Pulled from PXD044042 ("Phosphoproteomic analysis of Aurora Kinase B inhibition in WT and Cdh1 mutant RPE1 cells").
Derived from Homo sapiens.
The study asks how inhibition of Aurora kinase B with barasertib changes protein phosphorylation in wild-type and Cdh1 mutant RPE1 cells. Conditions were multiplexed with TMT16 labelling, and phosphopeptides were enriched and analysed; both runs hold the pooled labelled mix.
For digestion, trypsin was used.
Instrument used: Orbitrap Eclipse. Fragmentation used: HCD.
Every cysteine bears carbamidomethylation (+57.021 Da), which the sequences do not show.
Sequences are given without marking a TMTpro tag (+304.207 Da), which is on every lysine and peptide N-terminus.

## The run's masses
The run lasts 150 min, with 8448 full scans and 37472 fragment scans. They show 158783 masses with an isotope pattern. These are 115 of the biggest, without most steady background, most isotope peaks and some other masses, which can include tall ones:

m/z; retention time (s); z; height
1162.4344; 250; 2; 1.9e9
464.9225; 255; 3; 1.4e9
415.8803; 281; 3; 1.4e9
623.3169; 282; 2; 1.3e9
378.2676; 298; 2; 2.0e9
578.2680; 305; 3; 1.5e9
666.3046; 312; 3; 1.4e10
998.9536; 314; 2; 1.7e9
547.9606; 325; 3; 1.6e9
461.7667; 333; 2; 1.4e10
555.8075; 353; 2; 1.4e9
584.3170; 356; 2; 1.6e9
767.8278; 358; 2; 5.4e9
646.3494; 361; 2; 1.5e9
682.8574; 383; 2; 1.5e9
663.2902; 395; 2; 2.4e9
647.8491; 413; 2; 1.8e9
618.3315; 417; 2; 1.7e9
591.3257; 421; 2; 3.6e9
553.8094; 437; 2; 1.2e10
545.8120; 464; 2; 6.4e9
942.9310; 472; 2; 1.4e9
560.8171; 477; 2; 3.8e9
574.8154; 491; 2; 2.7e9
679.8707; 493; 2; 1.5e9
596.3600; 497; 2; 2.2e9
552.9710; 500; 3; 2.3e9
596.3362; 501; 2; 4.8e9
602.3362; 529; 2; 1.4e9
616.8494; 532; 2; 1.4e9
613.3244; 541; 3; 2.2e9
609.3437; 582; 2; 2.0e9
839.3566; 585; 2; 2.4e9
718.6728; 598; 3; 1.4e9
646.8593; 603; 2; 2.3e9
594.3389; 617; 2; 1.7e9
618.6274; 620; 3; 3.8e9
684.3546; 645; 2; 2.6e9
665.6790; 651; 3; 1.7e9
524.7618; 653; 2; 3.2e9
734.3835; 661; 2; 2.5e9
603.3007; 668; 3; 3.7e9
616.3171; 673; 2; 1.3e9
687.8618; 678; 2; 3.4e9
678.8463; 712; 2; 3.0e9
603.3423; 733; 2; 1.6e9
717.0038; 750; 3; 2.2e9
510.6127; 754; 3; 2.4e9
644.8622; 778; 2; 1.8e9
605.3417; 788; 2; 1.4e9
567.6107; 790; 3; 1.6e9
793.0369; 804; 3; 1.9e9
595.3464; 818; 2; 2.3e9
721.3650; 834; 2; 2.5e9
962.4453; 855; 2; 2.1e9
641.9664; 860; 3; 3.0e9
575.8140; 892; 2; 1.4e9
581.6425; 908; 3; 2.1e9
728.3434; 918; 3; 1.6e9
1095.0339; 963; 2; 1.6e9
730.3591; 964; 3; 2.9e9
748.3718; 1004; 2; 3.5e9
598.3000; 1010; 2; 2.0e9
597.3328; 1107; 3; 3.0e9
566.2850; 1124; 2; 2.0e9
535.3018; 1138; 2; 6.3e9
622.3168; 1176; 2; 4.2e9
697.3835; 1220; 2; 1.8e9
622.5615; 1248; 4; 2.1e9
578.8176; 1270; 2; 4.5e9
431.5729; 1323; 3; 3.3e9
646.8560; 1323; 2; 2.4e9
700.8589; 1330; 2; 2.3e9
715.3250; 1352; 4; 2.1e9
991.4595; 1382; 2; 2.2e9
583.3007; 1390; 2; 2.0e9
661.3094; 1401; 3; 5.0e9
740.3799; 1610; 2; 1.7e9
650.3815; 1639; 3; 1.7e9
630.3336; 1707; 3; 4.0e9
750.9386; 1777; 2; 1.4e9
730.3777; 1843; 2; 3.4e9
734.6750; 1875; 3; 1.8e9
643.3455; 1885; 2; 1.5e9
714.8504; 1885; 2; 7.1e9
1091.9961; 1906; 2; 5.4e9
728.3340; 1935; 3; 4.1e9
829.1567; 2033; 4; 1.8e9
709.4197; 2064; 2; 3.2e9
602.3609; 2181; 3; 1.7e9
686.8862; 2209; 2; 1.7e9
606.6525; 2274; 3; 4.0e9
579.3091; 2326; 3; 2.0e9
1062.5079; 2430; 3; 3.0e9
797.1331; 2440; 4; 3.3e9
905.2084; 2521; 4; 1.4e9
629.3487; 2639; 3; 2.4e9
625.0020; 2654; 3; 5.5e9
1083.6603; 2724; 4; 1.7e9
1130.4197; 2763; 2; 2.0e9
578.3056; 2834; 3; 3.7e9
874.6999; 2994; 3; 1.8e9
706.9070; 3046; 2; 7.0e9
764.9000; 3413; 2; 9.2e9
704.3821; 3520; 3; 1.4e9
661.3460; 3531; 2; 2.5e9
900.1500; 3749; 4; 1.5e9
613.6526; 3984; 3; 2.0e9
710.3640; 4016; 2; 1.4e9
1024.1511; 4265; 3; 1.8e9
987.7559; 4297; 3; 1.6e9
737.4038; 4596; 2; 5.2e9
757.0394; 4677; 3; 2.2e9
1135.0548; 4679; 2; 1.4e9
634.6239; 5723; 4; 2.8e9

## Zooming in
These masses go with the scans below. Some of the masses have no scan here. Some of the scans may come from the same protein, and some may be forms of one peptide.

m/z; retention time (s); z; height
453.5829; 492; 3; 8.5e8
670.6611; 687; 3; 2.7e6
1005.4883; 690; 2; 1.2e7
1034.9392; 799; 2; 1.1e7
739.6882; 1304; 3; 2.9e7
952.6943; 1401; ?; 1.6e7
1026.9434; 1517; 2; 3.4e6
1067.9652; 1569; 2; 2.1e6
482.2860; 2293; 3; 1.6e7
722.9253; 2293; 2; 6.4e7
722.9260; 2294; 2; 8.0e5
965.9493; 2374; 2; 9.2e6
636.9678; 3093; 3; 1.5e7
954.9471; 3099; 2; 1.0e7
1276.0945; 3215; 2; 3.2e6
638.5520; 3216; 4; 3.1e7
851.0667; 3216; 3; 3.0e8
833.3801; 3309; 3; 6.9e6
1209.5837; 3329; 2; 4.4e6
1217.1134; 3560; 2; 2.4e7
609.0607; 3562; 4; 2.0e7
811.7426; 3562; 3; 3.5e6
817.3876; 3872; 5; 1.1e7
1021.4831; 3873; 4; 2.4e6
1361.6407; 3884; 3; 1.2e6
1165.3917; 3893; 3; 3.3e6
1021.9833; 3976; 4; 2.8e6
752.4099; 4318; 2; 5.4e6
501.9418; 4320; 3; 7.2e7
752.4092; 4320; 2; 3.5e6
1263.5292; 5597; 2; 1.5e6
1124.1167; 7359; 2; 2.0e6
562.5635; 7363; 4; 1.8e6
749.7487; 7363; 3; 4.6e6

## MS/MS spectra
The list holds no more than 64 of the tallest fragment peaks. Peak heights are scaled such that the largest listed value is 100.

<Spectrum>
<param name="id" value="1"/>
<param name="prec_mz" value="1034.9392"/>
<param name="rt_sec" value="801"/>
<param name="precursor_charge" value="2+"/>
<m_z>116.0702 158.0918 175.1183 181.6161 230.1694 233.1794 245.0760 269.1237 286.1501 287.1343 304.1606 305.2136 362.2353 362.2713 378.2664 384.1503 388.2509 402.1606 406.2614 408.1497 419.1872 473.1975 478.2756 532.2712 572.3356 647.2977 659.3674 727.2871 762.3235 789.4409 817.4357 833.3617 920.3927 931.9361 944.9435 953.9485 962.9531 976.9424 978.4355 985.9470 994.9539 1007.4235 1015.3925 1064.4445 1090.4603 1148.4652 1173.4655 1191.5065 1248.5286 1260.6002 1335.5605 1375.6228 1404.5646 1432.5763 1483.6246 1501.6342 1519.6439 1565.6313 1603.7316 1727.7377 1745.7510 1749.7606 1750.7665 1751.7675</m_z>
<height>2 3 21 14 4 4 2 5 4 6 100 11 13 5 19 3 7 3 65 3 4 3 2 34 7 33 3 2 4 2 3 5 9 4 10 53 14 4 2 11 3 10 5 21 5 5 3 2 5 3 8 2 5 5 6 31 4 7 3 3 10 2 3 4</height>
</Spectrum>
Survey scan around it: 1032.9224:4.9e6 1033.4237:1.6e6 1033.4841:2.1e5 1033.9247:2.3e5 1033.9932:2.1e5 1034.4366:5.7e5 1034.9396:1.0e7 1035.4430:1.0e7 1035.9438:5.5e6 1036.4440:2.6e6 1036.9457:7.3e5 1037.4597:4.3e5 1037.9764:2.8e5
Leading candidate: TPS[Phospho]SGTM[Oxidation]SSADDLDER
Match confidence: favoured
Competing matches: TPSS[Phospho]GTM[Oxidation]SSADDLDER (outside chance); TPSSGT[Phospho]M[Oxidation]SSADDLDER (outside chance)
Protein: Rho GTPase-activating protein 29 (ARHGAP29, Q52LW3)
Fragment ions (best match):
mz,ion
304.1606,y2+
406.2614,b1+
532.2712,y4+
647.2977,y5+
175.1183,y1+
378.2664,a1+
985.9470,precursor-H3PO4++
305.2136,intact tag
1007.4235,y9+
920.3927,y8+
1335.5605,y13-CH4SO+
1565.6313,y15-H3PO4+
572.3356,b3-H3PO4+
287.1343,y2-NH3+
833.3617,y7+
1404.5646,b11-H2O+
1090.4603,y10-CH4SO+
1248.5286,y12-CH4SO+
762.3235,y6+
286.1501,y2-H2O+
419.1872,y3+
402.1606,y3-NH3+
158.0918,y1-NH3+
817.4357,b6-H3PO4+
659.3674,b4-H3PO4+
1191.5065,y11-CH4SO+
245.0760,int. DE

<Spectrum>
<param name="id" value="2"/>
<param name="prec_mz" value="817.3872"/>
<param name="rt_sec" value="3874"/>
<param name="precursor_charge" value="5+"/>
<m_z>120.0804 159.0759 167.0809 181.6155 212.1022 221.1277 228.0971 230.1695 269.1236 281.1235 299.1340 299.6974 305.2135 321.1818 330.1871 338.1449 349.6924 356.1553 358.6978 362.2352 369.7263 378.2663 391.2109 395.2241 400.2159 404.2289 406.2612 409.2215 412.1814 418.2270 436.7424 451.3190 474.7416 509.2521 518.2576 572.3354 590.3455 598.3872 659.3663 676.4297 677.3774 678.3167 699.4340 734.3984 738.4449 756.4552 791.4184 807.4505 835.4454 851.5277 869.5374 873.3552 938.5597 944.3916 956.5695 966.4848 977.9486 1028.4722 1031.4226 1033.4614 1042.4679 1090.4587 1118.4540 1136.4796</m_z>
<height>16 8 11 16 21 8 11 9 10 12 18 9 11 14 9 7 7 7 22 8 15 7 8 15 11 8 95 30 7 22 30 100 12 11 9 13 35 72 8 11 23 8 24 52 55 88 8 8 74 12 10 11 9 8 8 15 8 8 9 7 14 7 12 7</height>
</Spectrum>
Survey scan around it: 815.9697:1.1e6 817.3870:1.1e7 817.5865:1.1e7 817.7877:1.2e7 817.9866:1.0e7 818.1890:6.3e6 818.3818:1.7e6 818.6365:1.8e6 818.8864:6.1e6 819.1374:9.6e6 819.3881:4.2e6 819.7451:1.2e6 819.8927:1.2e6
Leading candidate: TPSSGTMSSADDLDEREPPS[Phospho]PSETGPNSLGTFK
Match confidence: uncertain
Competing matches: TPSSGTMSSADDLDEREPPSPS[Phospho]ETGPNSLGTFK (outside chance); TPSSGTMS[Phospho]SADDLDEREPPSPSETGPNSLGTFK (outside chance); TPSSGTMSSADDLDEREPPSPSET[Phospho]GPNSLGTFK (outside chance)
Protein: Rho GTPase-activating protein 29 (ARHGAP29, Q52LW3), if the peptide is right
Fragment ions (best match):
mz,ion
451.3190,y1+
406.2612,b1+
756.4552,y4+
835.4454,b6+
598.3872,y2+
738.4449,y4-H2O+
734.3984,b5+
590.3455,b3+
699.4340,y3+
677.3774,b4+
212.1022,int. PN
299.1340,int. PNS
120.0804,F immonium
966.4848,b7+
369.7263,y4-H2O++
1042.4679,b17++
572.3354,b3-H2O+
281.1235,int. PNS-H2O
851.5277,y5-H2O+
305.2135,intact tag
269.1236,int. GPN
869.5374,y5+
938.5597,y6-H2O+
299.6974,y2++
159.0759,int. GT
807.4505,a6+
956.5695,y6+
659.3663,b4-H2O+
977.9486,b16++
378.2663,a1+
356.1553,int. GPNS
1033.4614,b17-H2O++

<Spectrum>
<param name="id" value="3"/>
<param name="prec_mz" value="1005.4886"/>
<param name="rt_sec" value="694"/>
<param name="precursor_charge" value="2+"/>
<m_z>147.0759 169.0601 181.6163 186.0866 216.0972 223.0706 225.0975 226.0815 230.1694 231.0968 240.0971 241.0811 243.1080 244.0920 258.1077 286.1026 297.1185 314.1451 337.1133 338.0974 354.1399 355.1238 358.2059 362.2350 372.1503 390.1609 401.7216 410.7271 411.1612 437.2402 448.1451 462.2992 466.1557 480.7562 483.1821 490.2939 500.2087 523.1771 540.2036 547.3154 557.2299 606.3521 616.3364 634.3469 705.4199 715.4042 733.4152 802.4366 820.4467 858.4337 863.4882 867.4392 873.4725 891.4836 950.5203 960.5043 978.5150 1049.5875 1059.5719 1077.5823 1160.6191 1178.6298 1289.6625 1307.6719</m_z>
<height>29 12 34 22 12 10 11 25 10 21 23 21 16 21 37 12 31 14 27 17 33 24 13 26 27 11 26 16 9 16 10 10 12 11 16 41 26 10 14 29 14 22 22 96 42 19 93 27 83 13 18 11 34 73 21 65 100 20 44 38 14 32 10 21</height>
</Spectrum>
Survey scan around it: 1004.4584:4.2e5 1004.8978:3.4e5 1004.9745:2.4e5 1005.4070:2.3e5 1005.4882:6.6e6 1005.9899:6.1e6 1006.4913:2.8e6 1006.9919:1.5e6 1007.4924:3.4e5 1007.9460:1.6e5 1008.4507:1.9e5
Leading candidate: GQGSVSASVTEGQQNEQ
Match confidence: secure
Competing matches: -
Protein: Protein SEC13 homolog (SEC13, P55735)
Fragment ions:
mz,ion
978.5150,b8+
634.3469,b4+
733.4152,b5+
820.4467,b6+
891.4836,b7+
960.5043,b8-H2O+
1059.5719,b9-H2O+
705.4199,a5+
490.2939,b2+
1077.5823,b9+
258.1077,y2-H2O+
873.4725,b7-H2O+
1178.6298,b10+
147.0759,y1+
547.3154,b3+
802.4366,b6-H2O+
372.1503,y3-H2O+
362.2350,b1+
500.2087,y4-H2O+
226.0815,int. NE-H2O
606.3521,a4+
186.0866,int. QG
616.3364,b4-H2O+
1307.6719,b11+
231.0968,int. TE
244.0920,int. NE
950.5203,a8+
1049.5875,a9+
715.4042,b5-H2O+
863.4882,a7+
243.1080,int. QN
314.1451,int. GQQ
1160.6191,b10-H2O+
216.0972,int. NE-CO
390.1609,y3+
1289.6625,b11-H2O+
462.2992,a2+

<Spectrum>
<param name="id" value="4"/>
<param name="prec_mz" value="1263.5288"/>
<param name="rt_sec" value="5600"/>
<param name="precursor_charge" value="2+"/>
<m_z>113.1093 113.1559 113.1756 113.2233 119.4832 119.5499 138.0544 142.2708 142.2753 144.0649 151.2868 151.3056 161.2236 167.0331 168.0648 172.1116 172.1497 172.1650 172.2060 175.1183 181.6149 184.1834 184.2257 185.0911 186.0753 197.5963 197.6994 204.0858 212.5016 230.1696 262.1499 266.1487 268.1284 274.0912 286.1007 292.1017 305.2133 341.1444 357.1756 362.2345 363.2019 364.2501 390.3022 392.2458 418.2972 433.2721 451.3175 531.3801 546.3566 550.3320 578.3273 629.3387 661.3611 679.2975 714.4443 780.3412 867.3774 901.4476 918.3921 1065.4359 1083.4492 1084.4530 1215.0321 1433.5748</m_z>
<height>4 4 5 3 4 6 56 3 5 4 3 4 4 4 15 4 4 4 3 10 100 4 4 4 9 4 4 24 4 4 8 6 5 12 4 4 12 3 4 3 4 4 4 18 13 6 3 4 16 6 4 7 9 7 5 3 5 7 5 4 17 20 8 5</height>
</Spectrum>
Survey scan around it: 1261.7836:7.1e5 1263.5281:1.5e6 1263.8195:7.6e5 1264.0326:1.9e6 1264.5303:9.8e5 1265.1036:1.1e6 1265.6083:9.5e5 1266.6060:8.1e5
Leading candidate: SWT[Phospho]FGMFSDSESTGGSSESR
Match confidence: uncertain
Competing matches: SWTFGMFS[Phospho]DSESTGGSSESR (outside chance)
Protein: Rho GTPase-activating protein 29 (ARHGAP29, Q52LW3)
Fragment ions (best match):
mz,ion
1084.4530,y11+ M+1
392.2458,b1+
1083.4492,y11+
305.2133,intact tag
175.1183,y1+
661.3611,b3-H3PO4+
262.1499,y2+
679.2975,y7+
550.3320,a2+
867.3774,y9+
1065.4359,y11-H2O+
364.2501,a1+
578.3273,b2+
780.3412,y8+

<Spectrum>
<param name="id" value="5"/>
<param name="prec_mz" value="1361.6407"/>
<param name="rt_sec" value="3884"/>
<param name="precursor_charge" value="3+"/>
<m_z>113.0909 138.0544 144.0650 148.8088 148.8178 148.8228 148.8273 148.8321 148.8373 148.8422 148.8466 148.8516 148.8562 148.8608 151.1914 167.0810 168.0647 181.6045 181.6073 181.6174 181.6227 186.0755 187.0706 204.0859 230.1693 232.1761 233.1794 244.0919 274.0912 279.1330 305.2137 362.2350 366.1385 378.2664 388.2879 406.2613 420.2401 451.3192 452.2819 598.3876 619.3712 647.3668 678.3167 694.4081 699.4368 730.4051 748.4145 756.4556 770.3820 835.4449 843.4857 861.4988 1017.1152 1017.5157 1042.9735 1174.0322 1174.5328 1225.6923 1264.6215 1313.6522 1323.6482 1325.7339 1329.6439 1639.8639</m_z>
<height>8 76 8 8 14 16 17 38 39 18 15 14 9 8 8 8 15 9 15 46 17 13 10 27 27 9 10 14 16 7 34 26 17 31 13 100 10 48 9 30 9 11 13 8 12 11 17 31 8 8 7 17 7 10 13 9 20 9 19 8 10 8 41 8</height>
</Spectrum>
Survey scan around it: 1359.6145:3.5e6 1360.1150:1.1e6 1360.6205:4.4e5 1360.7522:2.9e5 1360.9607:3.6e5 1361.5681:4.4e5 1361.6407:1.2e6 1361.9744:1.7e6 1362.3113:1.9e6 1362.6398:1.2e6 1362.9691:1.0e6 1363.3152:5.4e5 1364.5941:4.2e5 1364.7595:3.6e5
Leading candidate: TPSSGTMS[Phospho]SADDLDEREPPSPSETGPNSLGTFK
Match confidence: uncertain
Competing matches: TPSSGTMSS[Phospho]ADDLDEREPPSPSETGPNSLGTFK (outside chance); TPSSGTMSSADDLDEREPPS[Phospho]PSETGPNSLGTFK (outside chance)
Protein: Rho GTPase-activating protein 29 (ARHGAP29, Q52LW3), if the peptide is right
Fragment ions (best match):
mz,ion
406.2613,b1+
451.3192,y1+
305.2137,intact tag
378.2664,a1+
756.4556,y4+
598.3876,y2+
1174.5328,b20-H3PO4++ M+1
699.4368,y3+
1174.0322,b20-H3PO4++
835.4449,b6+
1325.7339,y10+

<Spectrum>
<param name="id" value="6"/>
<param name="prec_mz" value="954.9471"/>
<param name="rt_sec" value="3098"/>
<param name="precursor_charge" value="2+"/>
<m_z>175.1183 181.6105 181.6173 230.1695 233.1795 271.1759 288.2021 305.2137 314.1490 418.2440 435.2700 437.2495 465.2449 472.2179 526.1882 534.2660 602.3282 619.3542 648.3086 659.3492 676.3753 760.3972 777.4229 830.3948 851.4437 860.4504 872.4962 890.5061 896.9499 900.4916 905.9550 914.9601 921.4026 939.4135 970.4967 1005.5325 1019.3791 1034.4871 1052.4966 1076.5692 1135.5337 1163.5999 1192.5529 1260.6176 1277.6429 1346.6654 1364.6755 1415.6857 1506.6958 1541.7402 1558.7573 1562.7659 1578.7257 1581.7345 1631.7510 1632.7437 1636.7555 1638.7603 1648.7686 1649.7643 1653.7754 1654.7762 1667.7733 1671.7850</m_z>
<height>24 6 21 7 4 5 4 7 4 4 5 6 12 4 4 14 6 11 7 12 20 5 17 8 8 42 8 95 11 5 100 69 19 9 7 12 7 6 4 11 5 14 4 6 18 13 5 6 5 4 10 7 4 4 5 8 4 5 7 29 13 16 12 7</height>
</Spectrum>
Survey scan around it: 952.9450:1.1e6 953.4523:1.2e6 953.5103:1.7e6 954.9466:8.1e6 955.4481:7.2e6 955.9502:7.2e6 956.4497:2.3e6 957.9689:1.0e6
Leading candidate: CS[Phospho]NSADITGPSFIR
Match confidence: secure
Competing matches: -
Protein: Rho GTPase-activating protein 29 (ARHGAP29, Q52LW3)
Fragment ions:
mz,ion
905.9550,precursor-H3PO4++
890.5061,y8+
175.1183,y1+
676.3753,y6+
921.4026,b6-H3PO4+
1277.6429,y12+
777.4229,y7+
534.2660,b2-H3PO4+
1163.5999,y11+
1346.6654,y13-H3PO4+
465.2449,b1+
1005.5325,y9+
659.3492,y6-NH3+
619.3542,y5+
1076.5692,y10+
872.4962,y8-H2O+
305.2137,intact tag
648.3086,b3-H3PO4+
1019.3791,b6+
602.3282,y5-NH3+
1260.6176,y12-NH3+
437.2495,a1+
1034.4871,b7-H3PO4+
1135.5337,b8-H3PO4+
760.3972,y7-NH3+
271.1759,y2-NH3+
435.2700,y3+
288.2021,y2+
418.2440,y3-NH3+
1192.5529,b9-H3PO4+

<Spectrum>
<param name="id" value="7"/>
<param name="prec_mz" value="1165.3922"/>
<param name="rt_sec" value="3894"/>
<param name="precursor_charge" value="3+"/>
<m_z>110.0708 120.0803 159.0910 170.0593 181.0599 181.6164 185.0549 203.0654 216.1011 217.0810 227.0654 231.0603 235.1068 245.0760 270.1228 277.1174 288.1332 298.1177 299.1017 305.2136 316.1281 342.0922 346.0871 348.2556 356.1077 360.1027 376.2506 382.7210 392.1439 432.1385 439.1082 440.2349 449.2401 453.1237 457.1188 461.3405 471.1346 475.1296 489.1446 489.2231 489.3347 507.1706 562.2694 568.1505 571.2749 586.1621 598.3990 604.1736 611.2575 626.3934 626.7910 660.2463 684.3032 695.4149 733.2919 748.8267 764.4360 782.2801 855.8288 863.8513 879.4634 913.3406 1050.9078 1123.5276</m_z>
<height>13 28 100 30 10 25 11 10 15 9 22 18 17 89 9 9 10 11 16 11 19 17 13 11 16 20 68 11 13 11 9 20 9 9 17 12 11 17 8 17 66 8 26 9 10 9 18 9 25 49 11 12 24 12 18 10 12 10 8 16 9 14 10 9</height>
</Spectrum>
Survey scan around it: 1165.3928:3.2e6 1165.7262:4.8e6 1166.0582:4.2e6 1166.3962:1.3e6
Leading candidate: AIHS[Phospho]S[Phospho]DEDEDEDDEEDFEDDDEWED
Match confidence: probable
Competing matches: -
Protein: Actin nucleation-promoting factor WASL (WASL, O00401)
Fragment ions:
mz,ion
159.0910,W immonium
245.0760,y2-H2O+
376.2506,b1+
489.3347,b2+
626.3934,b3+
120.0803,F immonium
611.2575,b8-H3PO4++
360.1027,int. DED
316.1281,int. EW
733.2919,b10-H3PO4++
598.3990,a3+
231.0603,int. DD
489.2231,b6-H3PO4++
342.0922,int. DED-H2O
475.1296,int. DEDD
346.0871,int. DDD
110.0708,H immonium
392.1439,int. EDF
695.4149,b4-H3PO4+
461.3405,a2+
660.2463,b8++
298.1177,int. EW-H2O
348.2556,a1+
305.2136,intact tag
782.2801,b10++
288.1332,int. EW-CO
203.0654,int. DD-CO
277.1174,int. FE
489.1446,int. DEDE
507.1706,int. DFED

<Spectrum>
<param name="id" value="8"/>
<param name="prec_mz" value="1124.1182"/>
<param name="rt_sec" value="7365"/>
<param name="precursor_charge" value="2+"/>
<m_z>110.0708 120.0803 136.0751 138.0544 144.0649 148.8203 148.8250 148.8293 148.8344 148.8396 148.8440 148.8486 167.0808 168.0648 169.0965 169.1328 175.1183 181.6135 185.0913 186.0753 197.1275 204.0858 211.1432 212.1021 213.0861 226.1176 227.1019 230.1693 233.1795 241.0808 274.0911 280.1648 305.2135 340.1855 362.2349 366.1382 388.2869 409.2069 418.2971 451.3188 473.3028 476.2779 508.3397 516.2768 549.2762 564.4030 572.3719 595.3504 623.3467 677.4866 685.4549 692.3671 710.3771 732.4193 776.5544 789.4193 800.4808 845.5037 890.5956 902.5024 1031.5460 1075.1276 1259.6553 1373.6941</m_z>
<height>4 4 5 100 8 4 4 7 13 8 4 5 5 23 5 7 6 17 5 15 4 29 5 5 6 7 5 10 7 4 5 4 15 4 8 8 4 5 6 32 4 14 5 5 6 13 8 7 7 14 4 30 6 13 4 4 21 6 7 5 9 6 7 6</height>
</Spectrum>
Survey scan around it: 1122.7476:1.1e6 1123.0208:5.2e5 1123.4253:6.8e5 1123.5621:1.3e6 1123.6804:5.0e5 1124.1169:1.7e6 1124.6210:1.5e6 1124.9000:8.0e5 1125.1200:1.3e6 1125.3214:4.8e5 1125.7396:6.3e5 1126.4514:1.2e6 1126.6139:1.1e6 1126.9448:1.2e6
Leading candidate: GNFS[Phospho]PLELDNVLLK
Match confidence: secure
Competing matches: -
Protein: Rho GTPase-activating protein 29 (ARHGAP29, Q52LW3)
Fragment ions:
mz,ion
451.3188,y1+
692.3671,b4-H3PO4+
305.2135,intact tag
476.2779,b2+
677.4866,y3+
564.4030,y2+
1031.5460,b7-H3PO4+
362.2349,b1+
595.3504,a3+
623.3467,b3+
1259.6553,b9-H3PO4+
890.5956,y5+
1373.6941,b10-H3PO4+
1075.1276,precursor-H3PO4++
902.5024,b6-H3PO4+
120.0803,F immonium
776.5544,y4+
340.1855,int. PLE
789.4193,b5-H3PO4+

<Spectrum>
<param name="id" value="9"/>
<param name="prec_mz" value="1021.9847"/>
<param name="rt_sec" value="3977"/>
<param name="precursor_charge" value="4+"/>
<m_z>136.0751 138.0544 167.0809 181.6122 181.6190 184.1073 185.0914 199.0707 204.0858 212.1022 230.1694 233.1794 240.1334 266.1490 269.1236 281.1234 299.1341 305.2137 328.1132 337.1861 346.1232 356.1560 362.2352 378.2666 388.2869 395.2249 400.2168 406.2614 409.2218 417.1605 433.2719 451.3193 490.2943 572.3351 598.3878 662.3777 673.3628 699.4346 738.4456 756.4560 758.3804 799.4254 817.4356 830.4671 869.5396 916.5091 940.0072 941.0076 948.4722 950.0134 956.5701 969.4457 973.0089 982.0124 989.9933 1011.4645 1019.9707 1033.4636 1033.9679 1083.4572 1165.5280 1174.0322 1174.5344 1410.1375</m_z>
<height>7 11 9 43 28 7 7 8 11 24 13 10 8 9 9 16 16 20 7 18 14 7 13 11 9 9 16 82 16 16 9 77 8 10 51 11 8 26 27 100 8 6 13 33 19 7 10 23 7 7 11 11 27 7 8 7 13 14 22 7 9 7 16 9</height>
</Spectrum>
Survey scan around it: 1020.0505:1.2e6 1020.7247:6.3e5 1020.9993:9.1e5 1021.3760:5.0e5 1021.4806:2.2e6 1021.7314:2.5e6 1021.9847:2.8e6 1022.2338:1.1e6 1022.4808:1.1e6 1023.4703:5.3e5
Leading candidate: TPS[Phospho]SGTMSSADDLDEREPPSPSETGPNSLGTFK with an M+2 precursor
Match confidence: uncertain
Competing matches: TPSS[Phospho]GTMSSADDLDEREPPSPSETGPNSLGTFK with an M+2 precursor (outside chance); TPSSGT[Phospho]MSSADDLDEREPPSPSETGPNSLGTFK with an M+2 precursor (outside chance)
Protein: Rho GTPase-activating protein 29 (ARHGAP29, Q52LW3)
Fragment ions (best match):
mz,ion
756.4560,y4+
406.2614,b1+
451.3193,y1+
598.3878,y2+
738.4456,y4-H2O+
699.4346,y3+
212.1022,int. PN
1033.9679,b17-H3PO4++ M+1
305.2137,intact tag
869.5396,y5+
281.1234,int. PNS-H2O
1174.5344,b20-H3PO4++ M+1
299.1341,int. PNS
1033.4636,b17-H3PO4++
817.4356,b6-H3PO4+
378.2666,a1+
956.5701,y6+
572.3351,b3-H3PO4+
167.0809,int. PS-H2O
269.1236,int. GPN
948.4722,b7-H3PO4+
184.1073,int. PN-CO
356.1560,int. GPNS
185.0914,int. PS
1174.0322,b20-H3PO4++

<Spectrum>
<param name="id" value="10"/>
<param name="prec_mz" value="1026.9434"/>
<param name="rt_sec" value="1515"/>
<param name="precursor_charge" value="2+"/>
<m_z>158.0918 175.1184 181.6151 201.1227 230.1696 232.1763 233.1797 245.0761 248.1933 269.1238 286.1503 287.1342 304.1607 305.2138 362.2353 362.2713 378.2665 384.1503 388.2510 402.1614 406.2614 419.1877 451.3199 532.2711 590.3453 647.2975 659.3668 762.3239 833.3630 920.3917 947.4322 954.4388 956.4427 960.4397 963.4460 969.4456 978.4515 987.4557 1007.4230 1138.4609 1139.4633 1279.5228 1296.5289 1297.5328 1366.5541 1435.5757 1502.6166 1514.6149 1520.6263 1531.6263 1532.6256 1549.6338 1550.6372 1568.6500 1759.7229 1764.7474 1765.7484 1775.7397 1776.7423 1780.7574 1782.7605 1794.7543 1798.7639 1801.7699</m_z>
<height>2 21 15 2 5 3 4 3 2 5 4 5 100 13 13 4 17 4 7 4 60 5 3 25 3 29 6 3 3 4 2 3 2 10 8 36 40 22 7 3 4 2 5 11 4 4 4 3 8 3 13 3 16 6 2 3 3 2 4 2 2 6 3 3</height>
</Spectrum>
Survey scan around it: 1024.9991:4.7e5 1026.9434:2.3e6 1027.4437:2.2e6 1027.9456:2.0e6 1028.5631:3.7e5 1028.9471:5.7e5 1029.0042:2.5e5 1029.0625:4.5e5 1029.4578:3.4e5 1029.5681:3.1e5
Leading candidate: TPSS[Phospho]GTMSSADDLDER
Match confidence: probable
Competing matches: -
Protein: Rho GTPase-activating protein 29 (ARHGAP29, Q52LW3)
Fragment ions:
mz,ion
304.1607,y2+
406.2614,b1+
647.2975,y5+
532.2711,y4+
175.1184,y1+
378.2665,a1+
305.2138,intact tag
1007.4230,y9+
659.3668,b4-H3PO4+
1296.5289,y12+
419.1877,y3+
287.1342,y2-NH3+
920.3917,y8+
1139.4633,y10+ M+1
286.1503,y2-H2O+
402.1614,y3-NH3+
590.3453,b3+
833.3630,y7+
1549.6338,y15-H3PO4+
1138.4609,y10+
245.0761,int. DE
762.3239,y6+
158.0918,y1-NH3+

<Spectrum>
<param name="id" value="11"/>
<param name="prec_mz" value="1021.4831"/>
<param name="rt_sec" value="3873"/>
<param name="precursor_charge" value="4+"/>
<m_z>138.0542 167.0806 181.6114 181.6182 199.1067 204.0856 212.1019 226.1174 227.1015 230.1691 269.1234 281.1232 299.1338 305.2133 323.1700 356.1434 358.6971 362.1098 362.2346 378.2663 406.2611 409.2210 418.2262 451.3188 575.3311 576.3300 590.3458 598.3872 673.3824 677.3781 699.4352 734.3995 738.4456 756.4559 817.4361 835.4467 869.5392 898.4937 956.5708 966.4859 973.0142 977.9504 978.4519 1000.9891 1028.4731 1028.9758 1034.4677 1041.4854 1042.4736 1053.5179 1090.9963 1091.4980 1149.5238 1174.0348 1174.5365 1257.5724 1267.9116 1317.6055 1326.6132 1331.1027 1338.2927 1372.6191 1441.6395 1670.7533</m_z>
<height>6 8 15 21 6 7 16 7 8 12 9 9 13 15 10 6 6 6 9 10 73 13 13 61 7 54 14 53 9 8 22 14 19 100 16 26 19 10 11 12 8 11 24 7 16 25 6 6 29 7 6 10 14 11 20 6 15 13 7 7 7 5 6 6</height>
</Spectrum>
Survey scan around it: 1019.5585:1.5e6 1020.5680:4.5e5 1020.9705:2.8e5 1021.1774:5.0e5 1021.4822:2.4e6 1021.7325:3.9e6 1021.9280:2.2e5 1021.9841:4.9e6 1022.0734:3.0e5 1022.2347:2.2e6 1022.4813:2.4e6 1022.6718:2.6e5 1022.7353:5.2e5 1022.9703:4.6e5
Leading candidate: TPSSGTMSSADDLDEREPPS[Phospho]PSETGPNSLGTFK
Match confidence: probable
Competing matches: -
Protein: Rho GTPase-activating protein 29 (ARHGAP29, Q52LW3)
Fragment ions:
mz,ion
756.4559,y4+
406.2611,b1+
451.3188,y1+
598.3872,y2+
1042.4736,b17++
835.4467,b6+
978.4519,b16++ M+1
699.4352,y3+
1174.5365,b20-H3PO4++ M+1
869.5392,y5+
738.4456,y4-H2O+
212.1019,int. PN
817.4361,b6-H2O+
305.2133,intact tag
734.3995,b5+
590.3458,b3+
299.1338,int. PNS
966.4859,b7+
956.5708,y6+
1174.0348,b20-H3PO4++
977.9504,b16++
1091.4980,b18++ M+1
378.2663,a1+
269.1234,int. GPN
281.1232,int. PNS-H2O
227.1015,int. EP
677.3781,b4+
575.3311,y8-H2O++
1326.6132,b11+
1053.5179,b8+
199.1067,int. EP-CO
362.1098,int. PPS[Phospho]
1441.6395,b12+
1090.9963,b18++

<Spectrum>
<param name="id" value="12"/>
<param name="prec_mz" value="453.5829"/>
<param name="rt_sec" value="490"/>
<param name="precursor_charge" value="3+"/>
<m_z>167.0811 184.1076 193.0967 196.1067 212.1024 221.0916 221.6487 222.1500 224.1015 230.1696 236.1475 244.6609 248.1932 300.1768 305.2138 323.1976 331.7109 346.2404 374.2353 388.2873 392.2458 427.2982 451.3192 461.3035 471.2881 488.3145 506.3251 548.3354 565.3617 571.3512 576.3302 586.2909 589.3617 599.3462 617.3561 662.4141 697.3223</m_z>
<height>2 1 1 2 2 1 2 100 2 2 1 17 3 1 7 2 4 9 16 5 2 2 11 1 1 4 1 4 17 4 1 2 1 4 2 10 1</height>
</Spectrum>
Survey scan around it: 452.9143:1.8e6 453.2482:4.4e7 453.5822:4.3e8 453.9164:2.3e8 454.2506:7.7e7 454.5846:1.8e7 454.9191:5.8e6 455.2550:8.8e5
Leading candidate: PGAS[Phospho]PNK
Match confidence: uncertain
Competing matches: -
Fragment ions:
mz,ion
565.3617,y2+
451.3192,y1+
662.4141,y3+
305.2138,intact tag
599.3462,b4-H3PO4+
331.7109,y3++
548.3354,y2-NH3+
323.1976,y3-NH3++
697.3223,b4+

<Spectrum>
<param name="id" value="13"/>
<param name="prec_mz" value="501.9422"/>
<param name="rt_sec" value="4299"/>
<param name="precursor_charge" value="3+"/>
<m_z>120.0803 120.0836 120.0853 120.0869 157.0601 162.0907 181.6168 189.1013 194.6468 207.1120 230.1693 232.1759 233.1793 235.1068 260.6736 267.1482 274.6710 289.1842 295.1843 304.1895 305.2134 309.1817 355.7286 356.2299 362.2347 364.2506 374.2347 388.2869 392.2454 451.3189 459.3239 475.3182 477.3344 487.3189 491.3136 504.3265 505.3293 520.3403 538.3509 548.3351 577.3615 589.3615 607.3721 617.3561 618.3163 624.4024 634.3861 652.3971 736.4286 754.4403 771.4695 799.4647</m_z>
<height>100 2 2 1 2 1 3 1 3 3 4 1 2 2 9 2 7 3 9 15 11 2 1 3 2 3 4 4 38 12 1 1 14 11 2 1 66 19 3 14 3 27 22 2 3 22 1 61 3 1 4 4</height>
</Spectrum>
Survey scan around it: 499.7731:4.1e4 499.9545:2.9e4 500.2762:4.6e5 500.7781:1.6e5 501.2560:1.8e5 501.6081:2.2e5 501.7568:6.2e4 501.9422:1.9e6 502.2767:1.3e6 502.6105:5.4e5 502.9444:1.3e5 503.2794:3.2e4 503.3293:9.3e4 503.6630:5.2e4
Leading candidate: SLFFSS[Phospho]K
Match confidence: secure
Competing matches: -
Protein: Rho GTPase-activating protein 29 (ARHGAP29, Q52LW3)
Fragment ions:
mz,ion
120.0803,F immonium
505.3293,b2+
652.3971,b3+
392.2454,b1+
607.3721,y3-H3PO4+
624.4024,a3+
520.3403,y2-H3PO4+
304.1895,y3-H3PO4++
477.3344,a2+
451.3189,y1+
305.2134,intact tag
487.3189,b2-H2O+
260.6736,y2-H3PO4++
771.4695,a4+
799.4647,b4+
618.3163,y2+
364.2506,a1+
207.1120,int. FS-CO
235.1068,int. FS
754.4403,y4-H3PO4+
634.3861,b3-H2O+

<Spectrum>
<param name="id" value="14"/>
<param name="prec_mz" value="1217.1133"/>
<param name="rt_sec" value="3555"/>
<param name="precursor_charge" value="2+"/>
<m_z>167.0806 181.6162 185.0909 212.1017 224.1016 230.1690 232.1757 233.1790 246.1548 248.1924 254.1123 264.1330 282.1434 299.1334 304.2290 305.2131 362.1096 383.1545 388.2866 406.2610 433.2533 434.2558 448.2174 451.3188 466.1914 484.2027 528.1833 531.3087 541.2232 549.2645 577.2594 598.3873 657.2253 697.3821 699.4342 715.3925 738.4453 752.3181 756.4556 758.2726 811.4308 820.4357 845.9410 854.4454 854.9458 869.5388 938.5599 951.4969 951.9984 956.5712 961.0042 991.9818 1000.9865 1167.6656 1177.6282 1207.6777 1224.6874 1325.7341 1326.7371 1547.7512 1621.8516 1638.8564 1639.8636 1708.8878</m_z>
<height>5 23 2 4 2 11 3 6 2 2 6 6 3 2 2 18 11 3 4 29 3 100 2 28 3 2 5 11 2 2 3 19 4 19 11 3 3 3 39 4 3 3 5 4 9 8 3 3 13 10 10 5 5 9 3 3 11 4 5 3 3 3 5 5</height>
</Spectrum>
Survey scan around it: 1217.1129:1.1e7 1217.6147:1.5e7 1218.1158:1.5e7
Against scan 11, this peptide measures about 1649.69 Da lighter. Recurring here: scan 11's y1+, y2+, y3+, y4+, y5+ and y6+.
Leading candidate: EPPS[Phospho]PSETGPNSLGTFK
Match confidence: favoured
Competing matches: EPPSPS[Phospho]ETGPNSLGTFK (outside chance)
Protein: Rho GTPase-activating protein 29 (ARHGAP29, Q52LW3)
Fragment ions (best match):
mz,ion
434.2558,b1+
756.4556,y4+
406.2610,a1+
451.3188,y1+
598.3873,y2+
697.3821,b4-H3PO4+
305.2131,intact tag
531.3087,b2+
362.1096,int. PPS[Phospho]
699.4342,y3+
1224.6874,y9+
956.5712,y6+
1167.6656,y8+
869.5388,y5+
1326.7371,y10+ M+1
167.0806,int. PS-H2O
1639.8636,y13+ M+1
991.9818,y16-NH3++
1325.7341,y10+
854.4454,y14-H3PO4++
212.1017,int. PN
738.4453,y4-H2O+
1638.8564,y13+
938.5599,y6-H2O+
951.4969,y16-H3PO4++
299.1334,int. PNS
185.0909,int. PS

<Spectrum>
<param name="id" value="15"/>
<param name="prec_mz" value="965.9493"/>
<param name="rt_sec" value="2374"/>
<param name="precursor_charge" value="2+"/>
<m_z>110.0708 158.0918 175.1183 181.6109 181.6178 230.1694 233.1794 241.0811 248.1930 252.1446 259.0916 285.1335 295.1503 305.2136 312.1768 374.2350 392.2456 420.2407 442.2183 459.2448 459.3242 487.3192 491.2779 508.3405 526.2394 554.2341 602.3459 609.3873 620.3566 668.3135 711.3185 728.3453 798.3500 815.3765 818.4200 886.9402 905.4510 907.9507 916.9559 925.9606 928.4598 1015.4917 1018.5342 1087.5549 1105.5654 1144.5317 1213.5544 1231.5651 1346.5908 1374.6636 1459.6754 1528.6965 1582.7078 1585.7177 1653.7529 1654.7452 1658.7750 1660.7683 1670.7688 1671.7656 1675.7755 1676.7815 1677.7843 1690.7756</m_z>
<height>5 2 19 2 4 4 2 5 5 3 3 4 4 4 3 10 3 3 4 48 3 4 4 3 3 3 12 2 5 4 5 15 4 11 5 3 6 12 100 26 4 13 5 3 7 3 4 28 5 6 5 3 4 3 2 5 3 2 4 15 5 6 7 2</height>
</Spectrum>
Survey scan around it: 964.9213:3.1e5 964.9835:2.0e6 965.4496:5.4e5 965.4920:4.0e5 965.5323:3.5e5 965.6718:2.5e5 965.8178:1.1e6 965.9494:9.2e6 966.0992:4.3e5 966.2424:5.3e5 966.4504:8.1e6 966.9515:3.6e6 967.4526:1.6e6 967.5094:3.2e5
Leading candidate: S[Phospho]LDSESISPGDFHR
Match confidence: secure
Competing matches: -
Protein: Rho GTPase-activating protein 29 (ARHGAP29, Q52LW3)
Fragment ions:
mz,ion
916.9559,precursor-H3PO4++
459.2448,y3+
1231.5651,y11+
175.1183,y1+
728.3453,y6+
1015.4917,y9+
602.3459,b3-H3PO4+
815.3765,y7+
1105.5654,b8-H3PO4+
1374.6636,b11-H3PO4+
905.4510,b6-H3PO4+
711.3185,y6-NH3+
1346.5908,y12+
1459.6754,y13+
1018.5342,b7-H3PO4+
818.4200,b5-H3PO4+
110.0708,H immonium
305.2136,intact tag
1213.5544,y11-H2O+
487.3192,b2-H3PO4+
285.1335,int. FH
928.4598,y8+
798.3500,y7-NH3+
442.2183,y3-NH3+
295.1503,y2-NH3+
312.1768,y2+
1144.5317,y10+
554.2341,int. PGDFH
158.0918,y1-NH3+

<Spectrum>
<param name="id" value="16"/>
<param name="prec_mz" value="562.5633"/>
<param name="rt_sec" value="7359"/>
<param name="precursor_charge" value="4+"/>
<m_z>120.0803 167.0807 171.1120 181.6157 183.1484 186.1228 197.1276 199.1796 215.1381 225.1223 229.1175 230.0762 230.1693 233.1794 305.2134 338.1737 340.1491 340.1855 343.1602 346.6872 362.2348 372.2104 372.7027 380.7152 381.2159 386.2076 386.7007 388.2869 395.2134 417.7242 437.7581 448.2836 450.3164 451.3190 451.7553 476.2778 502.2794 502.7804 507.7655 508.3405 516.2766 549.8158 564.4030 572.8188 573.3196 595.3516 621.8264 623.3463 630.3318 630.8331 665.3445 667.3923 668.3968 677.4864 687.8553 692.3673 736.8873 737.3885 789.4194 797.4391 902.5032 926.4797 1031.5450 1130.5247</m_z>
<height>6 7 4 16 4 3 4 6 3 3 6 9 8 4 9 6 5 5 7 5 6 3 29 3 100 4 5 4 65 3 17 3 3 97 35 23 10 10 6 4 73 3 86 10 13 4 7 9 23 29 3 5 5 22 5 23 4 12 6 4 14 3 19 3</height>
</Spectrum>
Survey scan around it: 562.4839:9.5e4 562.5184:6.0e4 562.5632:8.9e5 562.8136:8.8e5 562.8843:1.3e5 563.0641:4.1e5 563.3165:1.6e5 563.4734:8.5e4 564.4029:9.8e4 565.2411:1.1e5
Same neutral mass as scan 8, at another charge and at about the same time. Shared peaks include scan 8's b1+, b2+, b3+, y1+, y2+ and y3+.
Leading candidate: GNFS[Phospho]PLELDNVLLK
Match confidence: secure
Competing matches: -
Protein: Rho GTPase-activating protein 29 (ARHGAP29, Q52LW3)
Fragment ions:
mz,ion
451.3190,y1+
564.4030,y2+
476.2778,b2+
692.3673,b4-H3PO4+
677.4864,y3+
1031.5450,b7-H3PO4+
902.5032,b6-H3PO4+
305.2134,intact tag
623.3463,b3+
343.1602,int. LDN
789.4194,b5-H3PO4+
362.2348,b1+
120.0803,F immonium
340.1855,int. PLE
595.3516,a3+
448.2836,a2+

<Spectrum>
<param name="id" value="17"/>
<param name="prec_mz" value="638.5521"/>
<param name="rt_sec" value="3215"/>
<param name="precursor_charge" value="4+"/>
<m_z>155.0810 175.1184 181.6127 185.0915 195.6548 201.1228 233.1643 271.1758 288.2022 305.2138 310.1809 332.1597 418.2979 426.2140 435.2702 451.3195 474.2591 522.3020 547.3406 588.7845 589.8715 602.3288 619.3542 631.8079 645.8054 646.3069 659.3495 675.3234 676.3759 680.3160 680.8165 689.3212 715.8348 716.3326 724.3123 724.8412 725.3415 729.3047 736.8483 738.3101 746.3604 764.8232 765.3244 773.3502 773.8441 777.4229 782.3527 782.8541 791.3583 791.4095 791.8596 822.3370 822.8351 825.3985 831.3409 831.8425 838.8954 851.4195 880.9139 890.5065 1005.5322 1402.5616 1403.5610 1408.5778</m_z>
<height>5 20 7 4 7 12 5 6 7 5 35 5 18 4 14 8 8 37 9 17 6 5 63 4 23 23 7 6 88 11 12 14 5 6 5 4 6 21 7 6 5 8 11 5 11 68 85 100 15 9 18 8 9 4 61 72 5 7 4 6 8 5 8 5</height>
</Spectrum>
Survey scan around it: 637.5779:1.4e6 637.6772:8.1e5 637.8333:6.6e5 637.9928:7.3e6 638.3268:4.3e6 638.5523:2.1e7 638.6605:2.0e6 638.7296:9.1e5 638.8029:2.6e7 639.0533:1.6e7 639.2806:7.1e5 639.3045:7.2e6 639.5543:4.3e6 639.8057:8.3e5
Against scan 6, the neutral mass is about 642.30 Da heavier. Shared peaks include scan 6's y1+, y2+, y3+, y5+, y7+, y8+ and y9+.
Leading candidate: IEEDRCS[Phospho]NSADITGPSFIR
Match confidence: secure
Competing matches: -
Protein: Rho GTPase-activating protein 29 (ARHGAP29, Q52LW3)
Fragment ions:
mz,ion
782.8541,b11-H3PO4++ M+1
676.3759,b3+
782.3527,b11-H3PO4++
831.8425,b11++ M+1
777.4229,y7+
619.3542,y5+
831.3409,b11++
522.3020,y4+
310.1809,y5++
646.3069,b8-H3PO4++ M+1
645.8054,b8-H3PO4++
729.3047,b9-H2O++
175.1184,y1+
418.2979,b1+
588.7845,b7-H3PO4++
435.2702,y3+
689.3212,b9-H3PO4++
765.3244,b10-H2O++ M+1
791.4095,b4+
822.8351,b11-NH3++
547.3406,b2+
1005.5322,y9+
822.3370,b11-H2O++
764.8232,b10-H2O++
474.2591,b5++
659.3495,y6-NH3+
288.2022,y2+
890.5065,y8+
738.3101,b9++
271.1758,y2-NH3+
725.3415,b10-H3PO4++ M+1
332.1597,int. PSF
305.2138,intact tag
838.8954,b12-H3PO4++
155.0810,int. GP
602.3288,y5-NH3+
724.8412,b10-H3PO4++
185.0915,int. PS

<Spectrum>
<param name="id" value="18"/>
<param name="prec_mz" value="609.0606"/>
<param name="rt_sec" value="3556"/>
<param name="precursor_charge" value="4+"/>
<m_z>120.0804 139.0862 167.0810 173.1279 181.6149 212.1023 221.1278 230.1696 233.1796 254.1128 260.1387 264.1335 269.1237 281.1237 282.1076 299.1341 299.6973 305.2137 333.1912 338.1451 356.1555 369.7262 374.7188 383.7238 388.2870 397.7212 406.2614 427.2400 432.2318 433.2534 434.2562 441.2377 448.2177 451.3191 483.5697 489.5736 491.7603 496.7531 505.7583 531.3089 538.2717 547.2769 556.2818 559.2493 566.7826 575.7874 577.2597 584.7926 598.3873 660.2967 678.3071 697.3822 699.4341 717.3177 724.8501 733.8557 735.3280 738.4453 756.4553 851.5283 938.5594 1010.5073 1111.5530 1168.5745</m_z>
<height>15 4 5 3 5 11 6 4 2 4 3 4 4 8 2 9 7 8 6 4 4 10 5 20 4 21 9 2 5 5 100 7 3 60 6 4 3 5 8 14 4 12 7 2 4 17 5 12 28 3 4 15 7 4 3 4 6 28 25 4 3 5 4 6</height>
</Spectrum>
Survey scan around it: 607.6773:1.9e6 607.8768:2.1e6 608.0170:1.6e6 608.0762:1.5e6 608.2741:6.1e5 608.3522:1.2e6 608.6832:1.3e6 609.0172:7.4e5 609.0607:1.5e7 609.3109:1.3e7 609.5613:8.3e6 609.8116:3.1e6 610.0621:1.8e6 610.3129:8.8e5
Relative to scan 11, the neutral mass is about 1649.69 Da lighter. Shared peaks include that scan's y1+, y2+, y3+ and y4+.
Leading candidate: EPPS[Phospho]PSETGPNSLGTFK
Match confidence: secure
Competing matches: -
Protein: Rho GTPase-activating protein 29 (ARHGAP29, Q52LW3)
Fragment ions:
mz,ion
434.2562,b1+
451.3191,y1+
738.4453,y4-H2O+
598.3873,y2+
756.4553,y4+
120.0804,F immonium
697.3822,b4-H3PO4+
531.3089,b2+
212.1023,int. PN
369.7262,y4-H2O++
406.2614,a1+
299.1341,int. PNS
305.2137,intact tag
281.1237,int. PNS-H2O
699.4341,y3+
299.6973,y2++
1168.5745,b9-H3PO4+
1010.5073,b7-H3PO4+
1111.5530,b8-H3PO4+
851.5283,y5-H2O+
269.1237,int. GPN
356.1555,int. GPNS
938.5594,y6-H2O+

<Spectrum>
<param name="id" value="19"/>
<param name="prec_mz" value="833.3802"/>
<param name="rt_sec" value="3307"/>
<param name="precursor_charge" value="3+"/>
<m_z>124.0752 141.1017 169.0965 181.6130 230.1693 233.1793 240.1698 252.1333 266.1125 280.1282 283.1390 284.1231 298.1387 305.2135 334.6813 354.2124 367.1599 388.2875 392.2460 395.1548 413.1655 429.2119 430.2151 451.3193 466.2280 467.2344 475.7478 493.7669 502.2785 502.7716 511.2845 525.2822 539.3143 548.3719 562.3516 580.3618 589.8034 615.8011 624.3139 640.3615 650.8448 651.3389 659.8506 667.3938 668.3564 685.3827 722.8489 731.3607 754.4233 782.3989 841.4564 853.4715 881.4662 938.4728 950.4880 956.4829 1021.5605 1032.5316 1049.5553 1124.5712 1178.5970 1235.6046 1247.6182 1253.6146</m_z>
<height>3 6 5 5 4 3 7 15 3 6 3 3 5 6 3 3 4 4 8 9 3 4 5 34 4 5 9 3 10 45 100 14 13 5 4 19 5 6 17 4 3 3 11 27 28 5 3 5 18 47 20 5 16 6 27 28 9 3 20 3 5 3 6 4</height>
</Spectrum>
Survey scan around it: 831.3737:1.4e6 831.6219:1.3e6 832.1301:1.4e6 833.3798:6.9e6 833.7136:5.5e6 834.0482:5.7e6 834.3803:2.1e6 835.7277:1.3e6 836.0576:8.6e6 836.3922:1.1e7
Leading candidate: SFENVS[Phospho]VES[Phospho]VDSSSEK
Match confidence: secure
Competing matches: -
Protein: Rho GTPase-activating protein 29 (ARHGAP29, Q52LW3)
Fragment ions:
mz,ion
782.3989,b4+
451.3193,y1+
956.4829,y6+
668.3564,b3+
667.3938,y3+
950.4880,b6-H3PO4+
841.4564,y5+
1049.5553,b7-H3PO4+
580.3618,y2+
754.4233,y4+
881.4662,b5+
539.3143,b2+
392.2460,b1+
938.4728,y6-H2O+
305.2135,intact tag
853.4715,a5+
1178.5970,b8-H3PO4+
562.3516,y2-H2O+
640.3615,a3+
1253.6146,y9-H3PO4+
1124.5712,y8-H3PO4+

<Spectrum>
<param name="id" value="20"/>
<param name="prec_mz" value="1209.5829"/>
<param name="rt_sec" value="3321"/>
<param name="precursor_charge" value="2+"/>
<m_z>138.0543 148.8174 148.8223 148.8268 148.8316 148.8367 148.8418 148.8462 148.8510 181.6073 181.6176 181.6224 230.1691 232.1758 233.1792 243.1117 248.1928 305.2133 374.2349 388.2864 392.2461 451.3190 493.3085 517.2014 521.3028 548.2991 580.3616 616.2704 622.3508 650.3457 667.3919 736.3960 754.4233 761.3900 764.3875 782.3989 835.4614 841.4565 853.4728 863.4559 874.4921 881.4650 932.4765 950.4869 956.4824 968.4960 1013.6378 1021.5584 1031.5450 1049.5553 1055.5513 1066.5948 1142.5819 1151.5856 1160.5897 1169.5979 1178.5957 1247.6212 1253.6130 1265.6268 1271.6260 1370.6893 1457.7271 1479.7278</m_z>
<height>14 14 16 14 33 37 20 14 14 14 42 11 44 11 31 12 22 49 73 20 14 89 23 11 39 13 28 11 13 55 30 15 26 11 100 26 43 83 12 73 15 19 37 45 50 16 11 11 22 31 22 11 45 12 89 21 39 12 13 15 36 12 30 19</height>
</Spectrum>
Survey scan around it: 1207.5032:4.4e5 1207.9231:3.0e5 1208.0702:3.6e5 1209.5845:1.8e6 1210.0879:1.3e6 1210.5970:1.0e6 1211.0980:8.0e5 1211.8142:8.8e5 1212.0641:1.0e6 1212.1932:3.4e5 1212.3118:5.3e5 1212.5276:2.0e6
Against scan 19, the neutral mass is about 79.97 Da lighter. Shared peaks include that scan's y1+, y2+, y3+, y4+, y5+ and y6+.
Leading candidate: S[Phospho]FENVSVESVDSSSEK
Match confidence: secure
Competing matches: -
Protein: Rho GTPase-activating protein 29 (ARHGAP29, Q52LW3)
Fragment ions:
mz,ion
764.3875,b4-H3PO4+
451.3190,y1+
1160.5897,precursor-H3PO4++
841.4565,y5+
863.4559,b5-H3PO4+
650.3457,b3-H3PO4+
956.4824,y6+
305.2133,intact tag
950.4869,b6-H3PO4+
1142.5819,y8+
521.3028,b2-H3PO4+
1178.5957,b8-H3PO4+
1271.6260,y9+
1049.5553,b7-H3PO4+
1457.7271,y11+
667.3919,y3+
580.3616,y2+
754.4233,y4+
1055.5513,y7+
1479.7278,b11-H3PO4+
1265.6268,b9-H3PO4+
1253.6130,y9-H2O+
1370.6893,y10+

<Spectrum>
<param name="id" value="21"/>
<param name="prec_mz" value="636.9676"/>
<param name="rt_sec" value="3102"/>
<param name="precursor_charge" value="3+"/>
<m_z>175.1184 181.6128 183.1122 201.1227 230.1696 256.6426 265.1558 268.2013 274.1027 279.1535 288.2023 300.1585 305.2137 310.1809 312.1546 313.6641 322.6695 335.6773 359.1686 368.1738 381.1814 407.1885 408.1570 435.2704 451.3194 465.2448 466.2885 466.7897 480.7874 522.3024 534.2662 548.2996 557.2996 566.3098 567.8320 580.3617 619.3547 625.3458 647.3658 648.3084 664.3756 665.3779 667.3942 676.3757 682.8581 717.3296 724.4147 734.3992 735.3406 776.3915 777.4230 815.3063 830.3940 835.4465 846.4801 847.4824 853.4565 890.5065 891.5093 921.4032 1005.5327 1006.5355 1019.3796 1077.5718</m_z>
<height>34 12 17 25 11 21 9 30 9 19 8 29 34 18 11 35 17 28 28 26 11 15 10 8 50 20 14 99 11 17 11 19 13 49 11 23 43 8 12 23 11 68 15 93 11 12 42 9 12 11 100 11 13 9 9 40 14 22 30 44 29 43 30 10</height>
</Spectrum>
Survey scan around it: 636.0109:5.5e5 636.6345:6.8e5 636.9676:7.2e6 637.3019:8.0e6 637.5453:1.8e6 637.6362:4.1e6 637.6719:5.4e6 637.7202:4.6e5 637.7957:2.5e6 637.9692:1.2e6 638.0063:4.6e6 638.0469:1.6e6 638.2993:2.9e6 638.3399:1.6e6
Same neutral mass as scan 6, in a different charge state and at about the same time. Recurring here: scan 6's y1+, y2+, y3+, y5+, y6+, y7+, y8+ and y9+.
Leading candidate: CS[Phospho]NSADITGPSFIR
Match confidence: probable
Competing matches: -
Protein: Rho GTPase-activating protein 29 (ARHGAP29, Q52LW3)
Fragment ions:
mz,ion
777.4230,y7+
676.3757,y6+
921.4032,b6-H3PO4+
619.3547,y5+
175.1184,y1+
305.2137,intact tag
1019.3796,b6+
1005.5327,y9+
648.3084,b3-H3PO4+
890.5065,y8+
465.2448,b1+
310.1809,y5++
522.3024,y4+
735.3406,b4-H3PO4+
815.3063,b4-H2O+
534.2662,b2-H3PO4+
274.1027,int. SAD
288.2023,y2+
435.2704,y3+

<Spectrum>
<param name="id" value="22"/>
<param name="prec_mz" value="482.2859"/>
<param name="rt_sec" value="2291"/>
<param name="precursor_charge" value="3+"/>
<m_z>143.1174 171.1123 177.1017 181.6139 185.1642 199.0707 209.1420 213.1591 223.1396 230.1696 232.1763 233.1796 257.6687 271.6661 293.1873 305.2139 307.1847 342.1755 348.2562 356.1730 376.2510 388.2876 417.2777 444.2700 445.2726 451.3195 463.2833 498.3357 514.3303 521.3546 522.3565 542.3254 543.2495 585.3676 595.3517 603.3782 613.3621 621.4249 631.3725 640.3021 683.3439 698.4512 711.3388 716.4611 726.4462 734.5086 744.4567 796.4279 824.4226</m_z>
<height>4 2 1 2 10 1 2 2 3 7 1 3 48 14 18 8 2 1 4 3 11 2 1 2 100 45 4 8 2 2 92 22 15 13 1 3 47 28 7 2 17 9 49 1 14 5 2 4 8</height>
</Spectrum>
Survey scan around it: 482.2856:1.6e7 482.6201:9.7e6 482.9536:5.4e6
Leading candidate: AS[Phospho]PALVAK
Match confidence: secure
Competing matches: -
Protein: Signal transducing adapter molecule 1 (STAM, Q92783)
Fragment ions:
mz,ion
445.2726,b2-H3PO4+
522.3565,y2+
711.3388,b4+
613.3621,b4-H3PO4+
451.3195,y1+
621.4249,y3+
542.3254,b3-H3PO4+
683.3439,a4+
543.2495,b2+
726.4462,b5-H3PO4+
376.2510,b1+
185.1642,int. LV-CO
824.4226,b5+
305.2139,intact tag
734.5086,y4+
796.4279,a5+
143.1174,int. VA-CO
348.2562,a1+
640.3021,b3+
213.1591,int. LV
171.1123,int. VA

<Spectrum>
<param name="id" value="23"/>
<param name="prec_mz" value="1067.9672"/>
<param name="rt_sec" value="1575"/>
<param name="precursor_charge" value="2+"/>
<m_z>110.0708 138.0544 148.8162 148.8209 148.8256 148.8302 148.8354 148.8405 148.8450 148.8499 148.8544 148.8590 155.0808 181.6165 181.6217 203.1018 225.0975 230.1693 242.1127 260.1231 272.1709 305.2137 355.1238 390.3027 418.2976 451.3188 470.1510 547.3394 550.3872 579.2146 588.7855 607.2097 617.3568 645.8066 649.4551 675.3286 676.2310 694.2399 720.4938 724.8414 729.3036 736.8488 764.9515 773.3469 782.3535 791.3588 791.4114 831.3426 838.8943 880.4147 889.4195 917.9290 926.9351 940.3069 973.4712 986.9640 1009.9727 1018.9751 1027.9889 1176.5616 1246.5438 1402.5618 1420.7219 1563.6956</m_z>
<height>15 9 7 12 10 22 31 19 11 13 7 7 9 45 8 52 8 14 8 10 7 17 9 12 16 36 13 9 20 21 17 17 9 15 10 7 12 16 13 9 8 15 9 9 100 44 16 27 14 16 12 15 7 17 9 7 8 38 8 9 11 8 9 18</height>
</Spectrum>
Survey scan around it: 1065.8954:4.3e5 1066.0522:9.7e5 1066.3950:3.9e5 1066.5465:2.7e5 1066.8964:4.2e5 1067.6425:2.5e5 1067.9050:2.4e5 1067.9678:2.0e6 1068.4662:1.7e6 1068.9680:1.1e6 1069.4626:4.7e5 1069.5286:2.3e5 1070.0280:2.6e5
Compared with scan 17, this peptide measures about 416.26 Da lighter. Shared peaks include that scan's b1+, b2+, b4+ and b11++. Moved by the same mass: scan 17's y5+ to 203.1018 (y2+ here).
Leading candidate: IEEDRCS[Phospho]NSADITGPS
Match confidence: secure
Competing matches: -
Protein: Rho GTPase-activating protein 29 (ARHGAP29, Q52LW3)
Fragment ions:
mz,ion
782.3535,b11-H3PO4++
203.1018,y2+
1018.9751,precursor-H3PO4++
831.3426,b11++
1563.6956,b11-H3PO4+
305.2137,intact tag
791.4114,b4+
418.2976,b1+
645.8066,b8-H3PO4++
917.9290,b14-H3PO4++
838.8943,b12-H3PO4++
889.4195,b13-H3PO4++
390.3027,a1+
1246.5438,y12-H3PO4+
260.1231,y3+
724.8414,b10-H3PO4++
547.3394,b2+
1176.5616,b7-H3PO4+
242.1127,y3-H2O+
729.3036,b9-H2O++

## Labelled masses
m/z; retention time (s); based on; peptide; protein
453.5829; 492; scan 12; PGAS[Phospho]PNK (uncertain); -
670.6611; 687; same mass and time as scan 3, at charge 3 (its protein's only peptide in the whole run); GQGSVSASVTEGQQNEQ; SEC13 (rests on one peptide)
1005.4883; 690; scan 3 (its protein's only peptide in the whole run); GQGSVSASVTEGQQNEQ; SEC13 (rests on one peptide)
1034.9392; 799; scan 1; TPS[Phospho]SGTM[Oxidation]SSADDLDER (site uncertain); ARHGAP29
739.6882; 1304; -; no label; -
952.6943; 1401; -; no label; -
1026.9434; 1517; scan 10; TPSS[Phospho]GTMSSADDLDER; ARHGAP29
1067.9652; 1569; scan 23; IEEDRCS[Phospho]NSADITGPS; ARHGAP29
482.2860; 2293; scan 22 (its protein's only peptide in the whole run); AS[Phospho]PALVAK; STAM (rests on one peptide)
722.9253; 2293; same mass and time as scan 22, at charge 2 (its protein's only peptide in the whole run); AS[Phospho]PALVAK; STAM (rests on one peptide)
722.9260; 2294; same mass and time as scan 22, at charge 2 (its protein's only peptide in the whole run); AS[Phospho]PALVAK; STAM (rests on one peptide)
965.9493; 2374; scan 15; S[Phospho]LDSESISPGDFHR; ARHGAP29
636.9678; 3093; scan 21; CS[Phospho]NSADITGPSFIR; ARHGAP29
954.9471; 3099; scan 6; CS[Phospho]NSADITGPSFIR; ARHGAP29
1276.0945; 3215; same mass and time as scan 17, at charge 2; IEEDRCS[Phospho]NSADITGPSFIR; ARHGAP29
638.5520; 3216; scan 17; IEEDRCS[Phospho]NSADITGPSFIR; ARHGAP29
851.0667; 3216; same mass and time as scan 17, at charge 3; IEEDRCS[Phospho]NSADITGPSFIR; ARHGAP29
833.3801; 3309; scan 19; SFENVS[Phospho]VES[Phospho]VDSSSEK; ARHGAP29
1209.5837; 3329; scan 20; S[Phospho]FENVSVESVDSSSEK; ARHGAP29
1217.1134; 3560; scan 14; EPPS[Phospho]PSETGPNSLGTFK (site uncertain); ARHGAP29
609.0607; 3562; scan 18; EPPS[Phospho]PSETGPNSLGTFK; ARHGAP29
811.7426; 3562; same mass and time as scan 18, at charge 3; EPPS[Phospho]PSETGPNSLGTFK; ARHGAP29
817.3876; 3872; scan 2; TPSSGTMSSADDLDEREPPS[Phospho]PSETGPNSLGTFK (only a guess); ARHGAP29, if the peptide is right
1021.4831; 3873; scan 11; TPSSGTMSSADDLDEREPPS[Phospho]PSETGPNSLGTFK; ARHGAP29
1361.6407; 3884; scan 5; TPSSGTMS[Phospho]SADDLDEREPPSPSETGPNSLGTFK (only a guess); ARHGAP29, if the peptide is right
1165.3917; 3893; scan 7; AIHS[Phospho]S[Phospho]DEDEDEDDEEDFEDDDEWED; WASL
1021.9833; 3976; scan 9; TPS[Phospho]SGTMSSADDLDEREPPSPSETGPNSLGTFK with an M+2 precursor (site uncertain); ARHGAP29
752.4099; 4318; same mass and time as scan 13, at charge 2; SLFFSS[Phospho]K; ARHGAP29
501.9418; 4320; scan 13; SLFFSS[Phospho]K; ARHGAP29
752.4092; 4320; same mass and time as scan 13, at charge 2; SLFFSS[Phospho]K; ARHGAP29
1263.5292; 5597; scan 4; SWT[Phospho]FGMFSDSESTGGSSESR (site uncertain); ARHGAP29
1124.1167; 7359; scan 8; GNFS[Phospho]PLELDNVLLK; ARHGAP29
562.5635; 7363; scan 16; GNFS[Phospho]PLELDNVLLK; ARHGAP29
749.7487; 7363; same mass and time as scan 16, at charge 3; GNFS[Phospho]PLELDNVLLK; ARHGAP29

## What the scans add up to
- Scans 1, 4, 6, 8, 9, 10, 11, 13, 14, 15, 16, 17, 18, 19, 20, 21 and 23: 11 peptides of Rho GTPase-activating protein 29 (ARHGAP29, Q52LW3). These scans cover residues 171-200, 513-565, 570-602 and 925-931 of its 1261 residues. Scans 2 and 5 may belong here too.